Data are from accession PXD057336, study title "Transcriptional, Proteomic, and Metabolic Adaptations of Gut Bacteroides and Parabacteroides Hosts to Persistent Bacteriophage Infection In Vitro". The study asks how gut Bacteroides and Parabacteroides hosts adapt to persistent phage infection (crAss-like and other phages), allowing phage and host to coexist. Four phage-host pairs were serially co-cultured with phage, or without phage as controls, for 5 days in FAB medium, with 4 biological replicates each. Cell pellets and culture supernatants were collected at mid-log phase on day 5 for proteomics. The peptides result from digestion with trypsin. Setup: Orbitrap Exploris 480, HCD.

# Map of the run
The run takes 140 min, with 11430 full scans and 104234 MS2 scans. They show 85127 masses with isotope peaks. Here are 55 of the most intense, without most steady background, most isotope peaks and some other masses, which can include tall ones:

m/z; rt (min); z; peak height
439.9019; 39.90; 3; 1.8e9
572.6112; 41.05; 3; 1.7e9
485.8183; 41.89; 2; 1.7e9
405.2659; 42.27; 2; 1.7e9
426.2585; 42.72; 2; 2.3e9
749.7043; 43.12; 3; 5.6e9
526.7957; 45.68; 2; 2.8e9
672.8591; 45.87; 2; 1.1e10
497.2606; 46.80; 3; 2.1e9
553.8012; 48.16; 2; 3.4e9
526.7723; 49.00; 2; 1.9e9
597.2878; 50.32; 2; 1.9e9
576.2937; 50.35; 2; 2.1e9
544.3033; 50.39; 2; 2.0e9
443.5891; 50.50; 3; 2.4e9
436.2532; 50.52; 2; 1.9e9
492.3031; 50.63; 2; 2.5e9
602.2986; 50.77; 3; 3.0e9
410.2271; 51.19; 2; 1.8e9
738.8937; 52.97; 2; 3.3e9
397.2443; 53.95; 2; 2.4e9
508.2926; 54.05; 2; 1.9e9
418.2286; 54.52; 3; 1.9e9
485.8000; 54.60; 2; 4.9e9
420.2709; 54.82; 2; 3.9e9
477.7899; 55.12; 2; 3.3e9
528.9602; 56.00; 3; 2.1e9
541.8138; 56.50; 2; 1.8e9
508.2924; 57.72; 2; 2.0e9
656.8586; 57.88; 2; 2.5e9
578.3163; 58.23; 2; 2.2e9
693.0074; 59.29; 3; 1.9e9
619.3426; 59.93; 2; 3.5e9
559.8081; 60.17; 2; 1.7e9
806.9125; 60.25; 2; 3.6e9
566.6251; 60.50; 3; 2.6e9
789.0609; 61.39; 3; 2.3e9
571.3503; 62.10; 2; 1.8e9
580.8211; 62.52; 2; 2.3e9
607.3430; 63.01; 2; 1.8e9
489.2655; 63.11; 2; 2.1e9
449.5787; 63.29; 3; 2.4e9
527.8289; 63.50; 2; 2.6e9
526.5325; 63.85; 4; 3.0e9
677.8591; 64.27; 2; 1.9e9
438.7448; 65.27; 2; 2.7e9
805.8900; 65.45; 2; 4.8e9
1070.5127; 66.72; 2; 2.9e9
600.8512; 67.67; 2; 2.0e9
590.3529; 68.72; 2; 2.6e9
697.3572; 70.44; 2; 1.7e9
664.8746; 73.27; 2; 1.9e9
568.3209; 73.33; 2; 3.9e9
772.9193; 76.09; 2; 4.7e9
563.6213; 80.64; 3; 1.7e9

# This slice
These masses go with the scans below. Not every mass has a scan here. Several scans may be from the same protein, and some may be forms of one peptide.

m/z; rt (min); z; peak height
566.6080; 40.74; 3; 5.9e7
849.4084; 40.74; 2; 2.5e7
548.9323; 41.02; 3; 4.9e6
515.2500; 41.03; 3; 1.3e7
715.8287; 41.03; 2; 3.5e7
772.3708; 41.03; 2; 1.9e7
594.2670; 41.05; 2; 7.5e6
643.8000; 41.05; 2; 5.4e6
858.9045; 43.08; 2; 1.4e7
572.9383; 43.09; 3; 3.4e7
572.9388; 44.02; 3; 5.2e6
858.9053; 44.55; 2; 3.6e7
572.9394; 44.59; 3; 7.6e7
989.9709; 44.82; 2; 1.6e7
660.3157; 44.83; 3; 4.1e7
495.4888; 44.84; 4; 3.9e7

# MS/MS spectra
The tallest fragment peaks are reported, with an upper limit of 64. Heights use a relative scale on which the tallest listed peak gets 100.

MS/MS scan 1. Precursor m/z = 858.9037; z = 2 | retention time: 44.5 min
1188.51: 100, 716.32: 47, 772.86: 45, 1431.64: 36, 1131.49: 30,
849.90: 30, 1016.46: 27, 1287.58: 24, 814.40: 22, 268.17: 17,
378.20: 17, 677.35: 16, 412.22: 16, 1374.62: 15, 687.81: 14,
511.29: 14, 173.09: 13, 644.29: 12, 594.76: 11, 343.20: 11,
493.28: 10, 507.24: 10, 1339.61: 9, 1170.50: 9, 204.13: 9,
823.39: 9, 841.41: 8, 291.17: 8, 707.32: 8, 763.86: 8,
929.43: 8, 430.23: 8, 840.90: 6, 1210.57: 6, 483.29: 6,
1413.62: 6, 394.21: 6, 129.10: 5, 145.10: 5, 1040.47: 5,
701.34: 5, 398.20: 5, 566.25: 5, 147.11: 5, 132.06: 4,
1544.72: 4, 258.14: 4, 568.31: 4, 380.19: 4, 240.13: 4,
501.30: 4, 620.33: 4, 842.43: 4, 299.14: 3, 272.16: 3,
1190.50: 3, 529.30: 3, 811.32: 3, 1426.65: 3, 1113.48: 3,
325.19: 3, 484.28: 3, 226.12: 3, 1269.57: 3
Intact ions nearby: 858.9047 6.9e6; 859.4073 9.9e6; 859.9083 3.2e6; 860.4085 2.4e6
Matched peaks:
m/z 129.10: y1-H2O
m/z 145.10: a2
m/z 147.11: y1
m/z 173.09: b2
m/z 204.13: y2
m/z 240.13: internal-IGS-H2O
m/z 258.14: internal-IGS
m/z 268.17: b3-H2O
m/z 272.16: internal-TIG
m/z 291.17: y3
m/z 325.19: b4-H2O
m/z 343.20: b4
m/z 378.20: y4
m/z 412.22: b5-H2O
m/z 430.23: b5
m/z 501.30: a6
m/z 507.24: y5
m/z 511.29: b6-H2O
m/z 529.30: b6
m/z 566.25: y11++
m/z 568.31: b7-H2O
m/z 594.76: y12++
m/z 620.33: y6
m/z 644.29: y13++
m/z 677.35: y7
m/z 687.81: y14++
m/z 701.34: b8
m/z 707.32: y15-H2O++
m/z 716.32: y15++
m/z 763.86: y16-H2O++
m/z 772.86: y16++
m/z 814.40: y8
m/z 823.39: y17++
m/z 849.90: precursor-H2O++
m/z 929.43: y9
m/z 1016.46: y10
m/z 1040.47: b11
m/z 1113.48: y11-H2O
m/z 1131.49: y11
m/z 1170.50: y12-H2O
m/z 1188.51: y12
m/z 1210.57: b13
m/z 1269.57: y13-H2O
m/z 1287.58: y13
m/z 1339.61: b14
m/z 1374.62: y14
m/z 1413.62: y15-H2O
m/z 1426.65: b15
m/z 1431.64: y15
m/z 1544.72: y16
Proposed peptide: ATIGSVGN(deam)SDHGLESSGK (0.99)

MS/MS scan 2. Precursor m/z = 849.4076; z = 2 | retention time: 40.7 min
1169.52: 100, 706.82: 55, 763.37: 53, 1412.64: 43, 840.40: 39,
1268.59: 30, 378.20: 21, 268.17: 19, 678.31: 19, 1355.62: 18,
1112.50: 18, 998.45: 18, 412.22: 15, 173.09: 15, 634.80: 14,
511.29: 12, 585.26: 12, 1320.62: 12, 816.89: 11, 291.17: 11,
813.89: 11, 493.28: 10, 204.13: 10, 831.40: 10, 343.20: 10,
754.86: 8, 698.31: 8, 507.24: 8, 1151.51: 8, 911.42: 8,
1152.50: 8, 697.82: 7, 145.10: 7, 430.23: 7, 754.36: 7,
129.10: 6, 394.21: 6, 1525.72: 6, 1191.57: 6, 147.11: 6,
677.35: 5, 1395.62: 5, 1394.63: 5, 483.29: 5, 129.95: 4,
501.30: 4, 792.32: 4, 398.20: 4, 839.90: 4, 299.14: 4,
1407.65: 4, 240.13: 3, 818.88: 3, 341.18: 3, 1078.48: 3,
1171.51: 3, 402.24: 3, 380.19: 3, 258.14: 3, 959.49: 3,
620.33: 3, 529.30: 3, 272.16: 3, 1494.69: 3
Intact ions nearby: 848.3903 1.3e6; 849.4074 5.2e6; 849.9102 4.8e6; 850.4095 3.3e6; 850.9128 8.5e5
Relative to scan 1, this peptide measures about 18.99 Da lighter. Recurring here: that scan's b6, y1, y2, y3, y4, y5, y6 and y7. Moved by the same mass: that scan's b13 to 1191.57, b14 to 1320.62, b15 to 1407.65, y11 to 1112.50, y12 to 1169.52.
Matched peaks:
m/z 129.10: y1-H2O
m/z 145.10: a2
m/z 147.11: y1
m/z 173.09: b2
m/z 204.13: y2
m/z 240.13: internal-IGS-H2O
m/z 258.14: internal-IGS
m/z 268.17: b3-H2O
m/z 272.16: internal-TIG
m/z 291.17: y3
m/z 343.20: b4
m/z 378.20: y4
m/z 402.24: a5
m/z 412.22: b5-H2O
m/z 430.23: b5
m/z 501.30: a6
m/z 507.24: y5
m/z 511.29: b6-H2O
m/z 529.30: b6
m/z 585.26: y12++
m/z 620.33: y6
m/z 634.80: y13++
m/z 677.35: y7
m/z 678.31: y14++
m/z 697.82: y15-H2O++
m/z 698.31: y15-NH3++
m/z 706.82: y15++
m/z 754.36: y16-H2O++
m/z 754.86: y16-NH3++
m/z 763.37: y16++
m/z 813.89: y17++
m/z 840.40: precursor-H2O++
m/z 911.42: y9
m/z 998.45: y10
m/z 1112.50: y11
m/z 1151.51: y12-H2O
m/z 1152.50: y12-NH3
m/z 1169.52: y12
m/z 1191.57: b13
m/z 1268.59: y13
m/z 1320.62: b14
m/z 1355.62: y14
m/z 1394.63: y15-H2O
m/z 1395.62: y15-NH3
m/z 1407.65: b15
m/z 1412.64: y15
m/z 1494.69: b16
m/z 1525.72: y16
Proposed peptide: ATIGSVGNSD(-h2o)HGLESSGK (0.85) or anything else (0.15)

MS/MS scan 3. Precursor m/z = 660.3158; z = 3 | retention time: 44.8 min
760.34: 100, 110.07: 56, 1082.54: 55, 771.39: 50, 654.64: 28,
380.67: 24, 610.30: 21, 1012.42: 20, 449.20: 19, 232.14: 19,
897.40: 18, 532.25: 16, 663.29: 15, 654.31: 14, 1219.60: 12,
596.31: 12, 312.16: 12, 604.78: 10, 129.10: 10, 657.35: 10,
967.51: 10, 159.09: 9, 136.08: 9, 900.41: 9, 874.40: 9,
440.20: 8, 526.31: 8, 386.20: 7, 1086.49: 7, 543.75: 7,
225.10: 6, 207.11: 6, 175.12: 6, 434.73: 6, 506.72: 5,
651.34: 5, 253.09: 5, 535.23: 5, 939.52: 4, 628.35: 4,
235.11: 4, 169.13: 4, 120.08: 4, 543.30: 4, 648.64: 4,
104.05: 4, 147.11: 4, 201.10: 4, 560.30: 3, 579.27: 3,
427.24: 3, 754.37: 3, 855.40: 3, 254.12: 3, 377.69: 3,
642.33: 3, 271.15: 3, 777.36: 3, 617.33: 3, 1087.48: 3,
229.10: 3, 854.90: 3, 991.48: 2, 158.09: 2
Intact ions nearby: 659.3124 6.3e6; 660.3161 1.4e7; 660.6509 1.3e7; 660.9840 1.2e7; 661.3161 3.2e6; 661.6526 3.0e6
Matched peaks:
m/z 104.05: immonium M
m/z 110.07: immonium H
m/z 158.09: y1-NH3
m/z 175.12: y1
m/z 225.10: internal-DH-CO
m/z 232.14: y2
m/z 253.09: internal-DH
m/z 254.12: b2-NH3
m/z 271.15: b2
m/z 312.16: internal-PVD
m/z 377.69: b7-NH3++
m/z 380.67: y8++
m/z 386.20: b7++
m/z 427.24: b4
m/z 434.73: b8++
m/z 440.20: y9-H2O++
m/z 449.20: y9++
m/z 506.72: y10++
m/z 526.31: b5
m/z 532.25: y6
m/z 604.78: y12++
m/z 610.30: b11++
m/z 654.31: precursor-H2O+++
m/z 654.64: precursor-NH3+++
m/z 657.35: b6
m/z 663.29: y7
m/z 754.37: b7-NH3
m/z 760.34: y8
m/z 771.39: b7
m/z 854.90: y17++
m/z 855.40: y17++ isotope
m/z 874.40: b17++
m/z 897.40: y9
m/z 939.52: a9
m/z 967.51: b9
m/z 1012.42: y10
m/z 1082.54: b10
m/z 1219.60: b11
Proposed peptide: NRGVVMNPVDHPMGGGEGR (0.99)

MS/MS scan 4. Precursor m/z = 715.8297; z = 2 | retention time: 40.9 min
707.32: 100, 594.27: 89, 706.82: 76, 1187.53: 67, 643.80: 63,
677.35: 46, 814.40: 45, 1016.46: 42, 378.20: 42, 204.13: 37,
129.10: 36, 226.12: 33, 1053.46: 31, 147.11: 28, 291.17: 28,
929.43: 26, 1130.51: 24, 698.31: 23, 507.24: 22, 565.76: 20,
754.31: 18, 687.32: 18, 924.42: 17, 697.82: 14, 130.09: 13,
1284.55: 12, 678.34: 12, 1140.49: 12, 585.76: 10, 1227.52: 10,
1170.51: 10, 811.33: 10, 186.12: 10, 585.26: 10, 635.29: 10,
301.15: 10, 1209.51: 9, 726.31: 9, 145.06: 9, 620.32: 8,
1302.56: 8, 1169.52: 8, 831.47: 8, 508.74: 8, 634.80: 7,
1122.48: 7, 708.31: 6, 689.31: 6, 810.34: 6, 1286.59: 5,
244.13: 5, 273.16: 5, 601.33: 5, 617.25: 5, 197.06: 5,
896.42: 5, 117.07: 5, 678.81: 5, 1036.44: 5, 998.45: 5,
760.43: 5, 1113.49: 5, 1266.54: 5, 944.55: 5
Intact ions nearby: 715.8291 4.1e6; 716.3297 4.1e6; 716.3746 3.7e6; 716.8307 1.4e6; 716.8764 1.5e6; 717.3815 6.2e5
Against scan 2, this peptide measures about 267.16 Da lighter. Recurring here: that scan's y1, y2, y3, y4, y5, y6 and y7. Shifted by that mass: scan 2's b13 to 924.42 (b10 here), b14 to 1053.46 (b11 here), b15 to 1140.49 (b12 here), b16 to 1227.52 (b13 here).
Matched peaks:
m/z 117.07: a2
m/z 129.10: y1-H2O
m/z 130.09: y1-NH3
m/z 145.06: b2
m/z 147.11: y1
m/z 186.12: y2-H2O
m/z 204.13: y2
m/z 226.12: b3-H2O
m/z 244.13: b3
m/z 273.16: y3-H2O
m/z 291.17: y3
m/z 301.15: b4
m/z 378.20: y4
m/z 507.24: y5
m/z 508.74: y10++
m/z 565.76: y11++
m/z 585.26: y12-H2O++
m/z 585.76: y12-NH3++
m/z 594.27: y12++
m/z 617.25: b7
m/z 620.32: y6
m/z 634.80: y13-H2O++
m/z 635.29: y13-NH3++
m/z 643.80: y13++
m/z 677.35: y7
m/z 678.81: y14-NH3++
m/z 687.32: y14++
m/z 706.82: precursor-H2O++
m/z 707.32: precursor-NH3++
m/z 726.31: a8
m/z 754.31: b8
m/z 811.33: b9
m/z 814.40: y8
m/z 896.42: a10
m/z 924.42: b10
m/z 929.43: y9
m/z 998.45: y10-H2O
m/z 1016.46: y10
m/z 1036.44: b11-NH3
m/z 1053.46: b11
m/z 1113.49: y11-NH3
m/z 1122.48: b12-H2O
m/z 1130.51: y11
m/z 1140.49: b12
m/z 1169.52: y12-H2O
m/z 1170.51: y12-NH3
m/z 1187.53: y12
m/z 1209.51: b13-H2O
m/z 1227.52: b13
m/z 1266.54: b14-H2O
m/z 1284.55: b14
m/z 1286.59: y13
Proposed peptide: GSVGNSDHGLESSGK (0.99)

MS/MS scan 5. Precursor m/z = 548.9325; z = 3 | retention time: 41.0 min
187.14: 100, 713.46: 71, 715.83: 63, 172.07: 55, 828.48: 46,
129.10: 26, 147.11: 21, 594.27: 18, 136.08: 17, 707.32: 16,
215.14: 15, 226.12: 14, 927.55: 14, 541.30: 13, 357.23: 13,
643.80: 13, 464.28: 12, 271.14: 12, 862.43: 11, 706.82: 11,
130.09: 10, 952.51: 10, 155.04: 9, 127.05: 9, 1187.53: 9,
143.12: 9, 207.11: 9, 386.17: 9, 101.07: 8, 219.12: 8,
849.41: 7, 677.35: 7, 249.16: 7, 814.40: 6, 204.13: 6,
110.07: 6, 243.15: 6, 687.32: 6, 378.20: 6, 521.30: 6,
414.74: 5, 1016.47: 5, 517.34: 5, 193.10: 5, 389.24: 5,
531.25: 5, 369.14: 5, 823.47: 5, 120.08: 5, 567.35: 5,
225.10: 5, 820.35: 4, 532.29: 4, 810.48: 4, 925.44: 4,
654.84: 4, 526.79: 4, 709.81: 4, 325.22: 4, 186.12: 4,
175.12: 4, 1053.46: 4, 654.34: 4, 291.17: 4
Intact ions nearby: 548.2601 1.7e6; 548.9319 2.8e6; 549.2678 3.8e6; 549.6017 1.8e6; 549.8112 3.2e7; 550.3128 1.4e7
Relative to scan 4, this peptide measures about 214.13 Da heavier. The two peak together, so the shorter may have broken off the longer in the ion source. Recurring here: that scan's y4, y7, y8, y10, y12, y12++, y13++ and y14++.
Matched peaks:
m/z 110.07: immonium H
m/z 129.10: y1-H2O
m/z 130.09: y1-NH3
m/z 147.11: y1
m/z 186.12: y2-H2O
m/z 187.14: a2
m/z 204.13: y2
m/z 215.14: b2
m/z 271.14: internal-VGN
m/z 291.17: y3
m/z 378.20: y4
m/z 594.27: y12++
m/z 643.80: y13++
m/z 677.35: y7
m/z 687.32: y14++
m/z 706.82: y15-H2O++
m/z 707.32: y15-NH3++
m/z 715.83: y15++
m/z 814.40: y8
m/z 1016.47: y10
m/z 1187.53: y12
Proposed peptide: TIGSVGNSDHGLESSGK (0.99)

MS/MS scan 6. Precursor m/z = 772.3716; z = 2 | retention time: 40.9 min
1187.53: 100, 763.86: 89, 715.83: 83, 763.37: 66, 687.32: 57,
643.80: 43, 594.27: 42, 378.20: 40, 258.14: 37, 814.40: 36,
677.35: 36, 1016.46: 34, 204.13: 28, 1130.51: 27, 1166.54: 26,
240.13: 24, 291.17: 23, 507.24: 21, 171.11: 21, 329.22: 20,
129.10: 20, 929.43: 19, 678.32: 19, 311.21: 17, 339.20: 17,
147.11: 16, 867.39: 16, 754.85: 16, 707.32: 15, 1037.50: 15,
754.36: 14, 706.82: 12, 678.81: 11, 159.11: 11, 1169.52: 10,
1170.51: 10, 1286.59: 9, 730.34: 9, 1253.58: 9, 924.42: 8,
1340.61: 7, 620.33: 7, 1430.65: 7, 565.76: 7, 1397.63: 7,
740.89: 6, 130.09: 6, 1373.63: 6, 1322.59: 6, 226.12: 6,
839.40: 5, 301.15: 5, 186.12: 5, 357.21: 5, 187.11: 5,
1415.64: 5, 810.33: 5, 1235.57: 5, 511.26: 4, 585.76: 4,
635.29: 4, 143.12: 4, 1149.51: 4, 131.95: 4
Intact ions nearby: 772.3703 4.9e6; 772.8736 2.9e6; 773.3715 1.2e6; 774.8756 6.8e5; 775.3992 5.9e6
Compared with scan 5, this peptide measures about 101.05 Da lighter. The two peak together, so the shorter may have broken off the longer in the ion source. Recurring here: scan 5's y7, y8, y10, y12, y12++, y13++, y14++ and y15++.
Matched peaks:
m/z 129.10: y1-H2O
m/z 130.09: y1-NH3
m/z 143.12: a2
m/z 147.11: y1
m/z 171.11: b2
m/z 186.12: y2-H2O
m/z 187.11: y2-NH3
m/z 204.13: y2
m/z 240.13: b3-H2O
m/z 258.14: b3
m/z 291.17: y3
m/z 301.15: internal-GSVG
m/z 329.22: a4
m/z 339.20: b4-H2O
m/z 357.21: b4
m/z 378.20: y4
m/z 507.24: y5
m/z 565.76: y11++
m/z 585.76: y12-NH3++
m/z 594.27: y12++
m/z 620.33: y6
m/z 635.29: y13-NH3++
m/z 643.80: y13++
m/z 677.35: y7
m/z 678.81: y14-NH3++
m/z 687.32: y14++
m/z 706.82: y15-H2O++
m/z 707.32: y15-NH3++
m/z 715.83: y15++
m/z 730.34: b8
m/z 763.37: precursor-H2O++
m/z 763.86: precursor-NH3++
m/z 814.40: y8
m/z 839.40: a9
m/z 867.39: b9
m/z 924.42: b10
m/z 929.43: y9
m/z 1016.46: y10
m/z 1037.50: b11
m/z 1130.51: y11
m/z 1149.51: b12-NH3
m/z 1166.54: b12
m/z 1169.52: y12-H2O
m/z 1170.51: y12-NH3
m/z 1187.53: y12
m/z 1235.57: b13-H2O
m/z 1253.58: b13
m/z 1286.59: y13
m/z 1322.59: b14-H2O
m/z 1340.61: b14
m/z 1373.63: y14
m/z 1397.63: b15
m/z 1430.65: y15
Proposed peptide: IGSVGNSDHGLESSGK (0.99)

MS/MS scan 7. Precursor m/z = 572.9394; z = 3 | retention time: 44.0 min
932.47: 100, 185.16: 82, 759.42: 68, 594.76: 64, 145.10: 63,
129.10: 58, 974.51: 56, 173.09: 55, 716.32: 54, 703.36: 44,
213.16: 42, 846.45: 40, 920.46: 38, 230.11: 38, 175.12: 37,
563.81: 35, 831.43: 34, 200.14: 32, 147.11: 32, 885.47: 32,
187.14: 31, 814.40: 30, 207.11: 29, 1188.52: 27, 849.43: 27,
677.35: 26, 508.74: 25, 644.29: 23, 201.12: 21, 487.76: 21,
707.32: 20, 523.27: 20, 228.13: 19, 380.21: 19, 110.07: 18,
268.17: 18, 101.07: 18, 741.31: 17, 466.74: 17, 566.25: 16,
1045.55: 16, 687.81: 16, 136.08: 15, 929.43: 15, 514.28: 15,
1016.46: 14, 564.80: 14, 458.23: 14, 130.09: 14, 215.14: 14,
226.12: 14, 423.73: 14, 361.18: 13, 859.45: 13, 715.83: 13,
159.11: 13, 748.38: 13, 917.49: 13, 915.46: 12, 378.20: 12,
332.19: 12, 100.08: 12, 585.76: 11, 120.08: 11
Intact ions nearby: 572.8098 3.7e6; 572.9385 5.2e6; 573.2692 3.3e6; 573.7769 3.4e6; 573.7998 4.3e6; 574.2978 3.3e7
The same neutral mass as scan 1, in a different charge state and at about the same time. Recurring here: that scan's y9, y10, y11++, y12, y12++, y13++, y14++ and y15++.
Matched peaks:
m/z 110.07: immonium H
m/z 129.10: y1-H2O
m/z 130.09: y1-NH3
m/z 145.10: a2
m/z 147.11: y1
m/z 173.09: b2
m/z 268.17: b3-H2O
m/z 378.20: y4
m/z 508.74: y10++
m/z 566.25: y11++
m/z 585.76: y12-H2O++
m/z 594.76: y12++
m/z 644.29: y13++
m/z 677.35: y7
m/z 687.81: y14++
m/z 707.32: y15-H2O++
m/z 716.32: y15++
m/z 814.40: y8
m/z 929.43: y9
m/z 1016.46: y10
m/z 1188.52: y12
Proposed peptide: ATIGSVGN(deam)SDHGLESSGK (0.99)

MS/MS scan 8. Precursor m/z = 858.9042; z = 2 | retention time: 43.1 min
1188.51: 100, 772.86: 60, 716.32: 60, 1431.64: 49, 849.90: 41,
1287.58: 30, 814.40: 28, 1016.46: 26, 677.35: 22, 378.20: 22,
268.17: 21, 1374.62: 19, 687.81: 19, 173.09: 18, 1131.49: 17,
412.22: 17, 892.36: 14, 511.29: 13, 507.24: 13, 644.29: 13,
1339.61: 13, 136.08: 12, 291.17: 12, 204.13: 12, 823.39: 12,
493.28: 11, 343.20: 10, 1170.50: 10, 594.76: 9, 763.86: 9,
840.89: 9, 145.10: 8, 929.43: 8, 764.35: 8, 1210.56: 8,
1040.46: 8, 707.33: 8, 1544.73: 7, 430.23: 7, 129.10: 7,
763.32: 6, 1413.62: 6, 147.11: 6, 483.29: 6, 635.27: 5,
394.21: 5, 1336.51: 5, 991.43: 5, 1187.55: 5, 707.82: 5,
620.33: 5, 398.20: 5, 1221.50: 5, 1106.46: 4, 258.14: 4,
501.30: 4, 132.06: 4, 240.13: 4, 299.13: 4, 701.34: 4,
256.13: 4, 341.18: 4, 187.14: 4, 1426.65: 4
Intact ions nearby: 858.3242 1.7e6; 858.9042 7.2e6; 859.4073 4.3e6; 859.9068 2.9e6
Same precursor as scan 1. Shared peaks include scan 1's y13++, y14, y14++, y15, y15++, y16, y16++ and y17++.
Matched peaks:
m/z 129.10: y1-H2O
m/z 145.10: a2
m/z 147.11: y1
m/z 173.09: b2
m/z 204.13: y2
m/z 240.13: internal-IGS-H2O
m/z 258.14: internal-IGS
m/z 268.17: b3-H2O
m/z 291.17: y3
m/z 343.20: b4
m/z 378.20: y4
m/z 412.22: b5-H2O
m/z 430.23: b5
m/z 507.24: y5
m/z 511.29: b6-H2O
m/z 594.76: y12++
m/z 620.33: y6
m/z 644.29: y13++
m/z 677.35: y7
m/z 687.81: y14++
m/z 701.34: b8
m/z 716.32: y15++
m/z 763.86: y16-H2O++
m/z 764.35: y16-NH3++
m/z 772.86: y16++
m/z 814.40: y8
m/z 823.39: y17++
m/z 849.90: precursor-H2O++
m/z 929.43: y9
m/z 1016.46: y10
m/z 1040.46: b11
m/z 1131.49: y11
m/z 1170.50: y12-H2O
m/z 1188.51: y12
m/z 1210.56: b13
m/z 1287.58: y13
m/z 1339.61: b14
m/z 1374.62: y14
m/z 1413.62: y15-H2O
m/z 1426.65: b15
m/z 1431.64: y15
m/z 1544.73: y16
Proposed peptide: ATIGSVGN(deam)SDHGLESSGK (0.99)

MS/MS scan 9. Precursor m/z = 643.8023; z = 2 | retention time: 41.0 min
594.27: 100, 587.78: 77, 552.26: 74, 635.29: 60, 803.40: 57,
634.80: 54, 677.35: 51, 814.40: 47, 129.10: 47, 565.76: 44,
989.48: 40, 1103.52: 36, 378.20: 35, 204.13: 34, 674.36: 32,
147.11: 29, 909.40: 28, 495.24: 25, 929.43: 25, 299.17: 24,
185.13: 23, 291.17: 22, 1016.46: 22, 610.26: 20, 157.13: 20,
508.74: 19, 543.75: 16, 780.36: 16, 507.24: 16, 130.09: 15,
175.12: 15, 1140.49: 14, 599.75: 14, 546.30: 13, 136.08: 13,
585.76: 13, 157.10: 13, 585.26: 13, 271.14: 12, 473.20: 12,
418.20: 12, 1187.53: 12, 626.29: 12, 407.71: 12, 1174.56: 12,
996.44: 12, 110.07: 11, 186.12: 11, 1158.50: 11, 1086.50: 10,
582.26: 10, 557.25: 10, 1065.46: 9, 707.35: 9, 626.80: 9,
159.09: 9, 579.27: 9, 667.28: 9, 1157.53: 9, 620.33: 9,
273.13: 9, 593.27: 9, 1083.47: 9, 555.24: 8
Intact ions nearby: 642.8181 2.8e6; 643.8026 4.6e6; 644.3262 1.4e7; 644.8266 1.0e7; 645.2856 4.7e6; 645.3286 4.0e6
Relative to scan 4, the neutral mass is about 144.05 Da lighter. The peaks in common include scan 4's y7, y8, y9, y10, y10++, y11++, y12 and y12++. Shifted by that mass: scan 4's b4 to 157.10 (b2 here), b7 to 473.20 (b5 here), b8 to 610.26 (b6 here), b9 to 667.28 (b7 here), b10 to 780.36 (b8 here).
Matched peaks:
m/z 110.07: immonium H
m/z 129.10: a2
m/z 130.09: y1-NH3
m/z 147.11: y1
m/z 157.10: b2
m/z 186.12: y2-H2O
m/z 204.13: y2
m/z 271.14: b3
m/z 291.17: y3
m/z 378.20: y4
m/z 407.71: y8++
m/z 473.20: b5
m/z 507.24: y5
m/z 508.74: y10++
m/z 557.25: y11-NH3++
m/z 565.76: y11++
m/z 582.26: a6
m/z 585.26: y12-H2O++
m/z 585.76: y12-NH3++
m/z 594.27: y12++
m/z 610.26: b6
m/z 620.33: y6
m/z 634.80: precursor-H2O++
m/z 635.29: precursor-NH3++
m/z 667.28: b7
m/z 677.35: y7
m/z 780.36: b8
m/z 814.40: y8
m/z 909.40: b9
m/z 929.43: y9
m/z 996.44: b10
m/z 1016.46: y10
m/z 1065.46: b11-H2O
m/z 1083.47: b11
m/z 1140.49: b12
m/z 1187.53: y12
Proposed peptide: VGNSDHGLESSGK (0.99)

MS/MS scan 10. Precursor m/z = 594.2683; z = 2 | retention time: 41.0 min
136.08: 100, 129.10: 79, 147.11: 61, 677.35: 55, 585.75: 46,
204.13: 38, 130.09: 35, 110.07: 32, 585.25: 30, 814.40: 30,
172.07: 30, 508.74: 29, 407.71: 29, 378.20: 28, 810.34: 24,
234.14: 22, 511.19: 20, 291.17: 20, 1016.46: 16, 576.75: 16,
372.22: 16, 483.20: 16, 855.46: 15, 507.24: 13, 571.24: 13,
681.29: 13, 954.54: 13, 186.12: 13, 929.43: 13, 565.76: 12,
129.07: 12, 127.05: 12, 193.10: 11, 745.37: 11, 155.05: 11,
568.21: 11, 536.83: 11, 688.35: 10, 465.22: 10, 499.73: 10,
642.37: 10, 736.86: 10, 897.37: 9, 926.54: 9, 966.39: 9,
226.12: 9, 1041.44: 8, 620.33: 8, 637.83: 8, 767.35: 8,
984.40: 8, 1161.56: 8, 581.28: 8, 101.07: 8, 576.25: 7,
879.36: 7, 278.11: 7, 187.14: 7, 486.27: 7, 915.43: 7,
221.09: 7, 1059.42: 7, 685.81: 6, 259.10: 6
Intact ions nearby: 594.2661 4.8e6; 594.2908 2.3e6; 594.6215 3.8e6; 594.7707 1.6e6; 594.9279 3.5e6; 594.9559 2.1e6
Compared with scan 9, the neutral mass is about 99.07 Da lighter. Recurring here: that scan's y6, y7, y8, y8++, y9, y10, y10++ and y11++. Moved by the same mass: scan 9's b3 to 172.07 (b2 here), b6 to 511.19 (b5 here), b7 to 568.21 (b6 here), b8 to 681.29 (b7 here), b9 to 810.34 (b8 here).
Matched peaks:
m/z 110.07: immonium H
m/z 129.10: y1-H2O
m/z 130.09: y1-NH3
m/z 147.11: y1
m/z 155.05: b2-NH3
m/z 172.07: b2
m/z 186.12: y2-H2O
m/z 204.13: y2
m/z 259.10: b3
m/z 291.17: y3
m/z 378.20: y4
m/z 407.71: y8++
m/z 465.22: y9++
m/z 483.20: a5
m/z 499.73: y10-H2O++
m/z 507.24: y5
m/z 508.74: y10++
m/z 511.19: b5
m/z 565.76: y11++
m/z 568.21: b6
m/z 585.75: precursor-NH3++
m/z 620.33: y6
m/z 677.35: y7
m/z 681.29: b7
m/z 810.34: b8
m/z 814.40: y8
m/z 879.36: b9-H2O
m/z 897.37: b9
m/z 929.43: y9
m/z 966.39: b10-H2O
m/z 984.40: b10
m/z 1016.46: y10
Proposed peptide: GNSDHGLESSGK (0.99)

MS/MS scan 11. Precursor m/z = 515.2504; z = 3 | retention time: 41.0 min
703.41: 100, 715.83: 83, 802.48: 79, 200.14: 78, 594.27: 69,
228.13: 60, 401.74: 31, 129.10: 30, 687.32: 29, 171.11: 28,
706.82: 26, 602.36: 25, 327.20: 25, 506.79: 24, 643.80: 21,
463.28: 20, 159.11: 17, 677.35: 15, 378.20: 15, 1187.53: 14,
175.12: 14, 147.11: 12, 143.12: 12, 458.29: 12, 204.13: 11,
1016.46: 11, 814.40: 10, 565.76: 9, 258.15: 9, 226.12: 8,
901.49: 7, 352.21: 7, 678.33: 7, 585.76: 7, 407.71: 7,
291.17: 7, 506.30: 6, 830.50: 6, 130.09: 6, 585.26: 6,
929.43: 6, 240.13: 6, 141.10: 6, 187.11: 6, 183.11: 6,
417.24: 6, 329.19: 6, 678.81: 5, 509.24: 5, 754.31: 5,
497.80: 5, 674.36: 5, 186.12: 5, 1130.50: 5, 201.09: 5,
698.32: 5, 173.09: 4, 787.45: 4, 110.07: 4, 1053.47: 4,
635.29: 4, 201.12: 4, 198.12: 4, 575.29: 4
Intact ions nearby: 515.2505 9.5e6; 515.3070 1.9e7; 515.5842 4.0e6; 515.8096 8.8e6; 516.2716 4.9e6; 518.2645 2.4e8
Same neutral mass as scan 6, in a different charge state and at about the same time. The peaks in common include that scan's y10, y11, y11++, y12, y12++, y13++, y14++ and y15++.
Matched peaks:
m/z 110.07: immonium H
m/z 129.10: y1-H2O
m/z 130.09: y1-NH3
m/z 143.12: a2
m/z 147.11: y1
m/z 171.11: b2
m/z 186.12: y2-H2O
m/z 187.11: y2-NH3
m/z 204.13: y2
m/z 240.13: b3-H2O
m/z 258.15: b3
m/z 291.17: y3
m/z 378.20: y4
m/z 407.71: y8++
m/z 509.24: precursor-H2O+++
m/z 565.76: y11++
m/z 585.26: y12-H2O++
m/z 585.76: y12-NH3++
m/z 594.27: y12++
m/z 635.29: y13-NH3++
m/z 643.80: y13++
m/z 677.35: y7
m/z 678.81: y14-NH3++
m/z 687.32: y14++
m/z 706.82: y15-H2O++
m/z 715.83: y15++
m/z 814.40: y8
m/z 929.43: y9
m/z 1016.46: y10
m/z 1130.50: y11
m/z 1187.53: y12
Proposed peptide: IGSVGNSDHGLESSGK (0.99)

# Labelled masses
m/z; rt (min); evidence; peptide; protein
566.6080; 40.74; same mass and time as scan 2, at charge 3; ATIGSVGNSD(-h2o)HGLESSGK; rplB
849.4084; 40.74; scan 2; ATIGSVGNSD(-h2o)HGLESSGK; rplB
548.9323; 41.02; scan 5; TIGSVGNSDHGLESSGK; rplB
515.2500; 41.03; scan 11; IGSVGNSDHGLESSGK; rplB
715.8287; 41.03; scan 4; GSVGNSDHGLESSGK; rplB
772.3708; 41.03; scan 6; IGSVGNSDHGLESSGK; rplB
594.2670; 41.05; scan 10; GNSDHGLESSGK; rplB
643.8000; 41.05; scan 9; VGNSDHGLESSGK; rplB
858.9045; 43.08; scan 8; ATIGSVGN(deam)SDHGLESSGK; rplB
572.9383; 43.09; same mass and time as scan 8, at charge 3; ATIGSVGN(deam)SDHGLESSGK; rplB
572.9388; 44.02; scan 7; ATIGSVGN(deam)SDHGLESSGK; rplB
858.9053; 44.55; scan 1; ATIGSVGN(deam)SDHGLESSGK; rplB
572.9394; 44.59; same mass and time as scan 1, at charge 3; ATIGSVGN(deam)SDHGLESSGK; rplB
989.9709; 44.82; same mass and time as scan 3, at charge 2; NRGVVMNPVDHPMGGGEGR; rplB
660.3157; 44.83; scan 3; NRGVVMNPVDHPMGGGEGR; rplB
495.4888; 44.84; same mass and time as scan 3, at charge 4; NRGVVMNPVDHPMGGGEGR; rplB

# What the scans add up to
- Scans 1, 2, 3, 4, 5, 6, 7, 8, 9, 10 and 11: 7 peptides of Large ribosomal subunit protein uL2 (rplB, A0A3E4L301, Bacteroides intestinalis). These scans cover residues 190-207 and 220-238 of its 274 residues.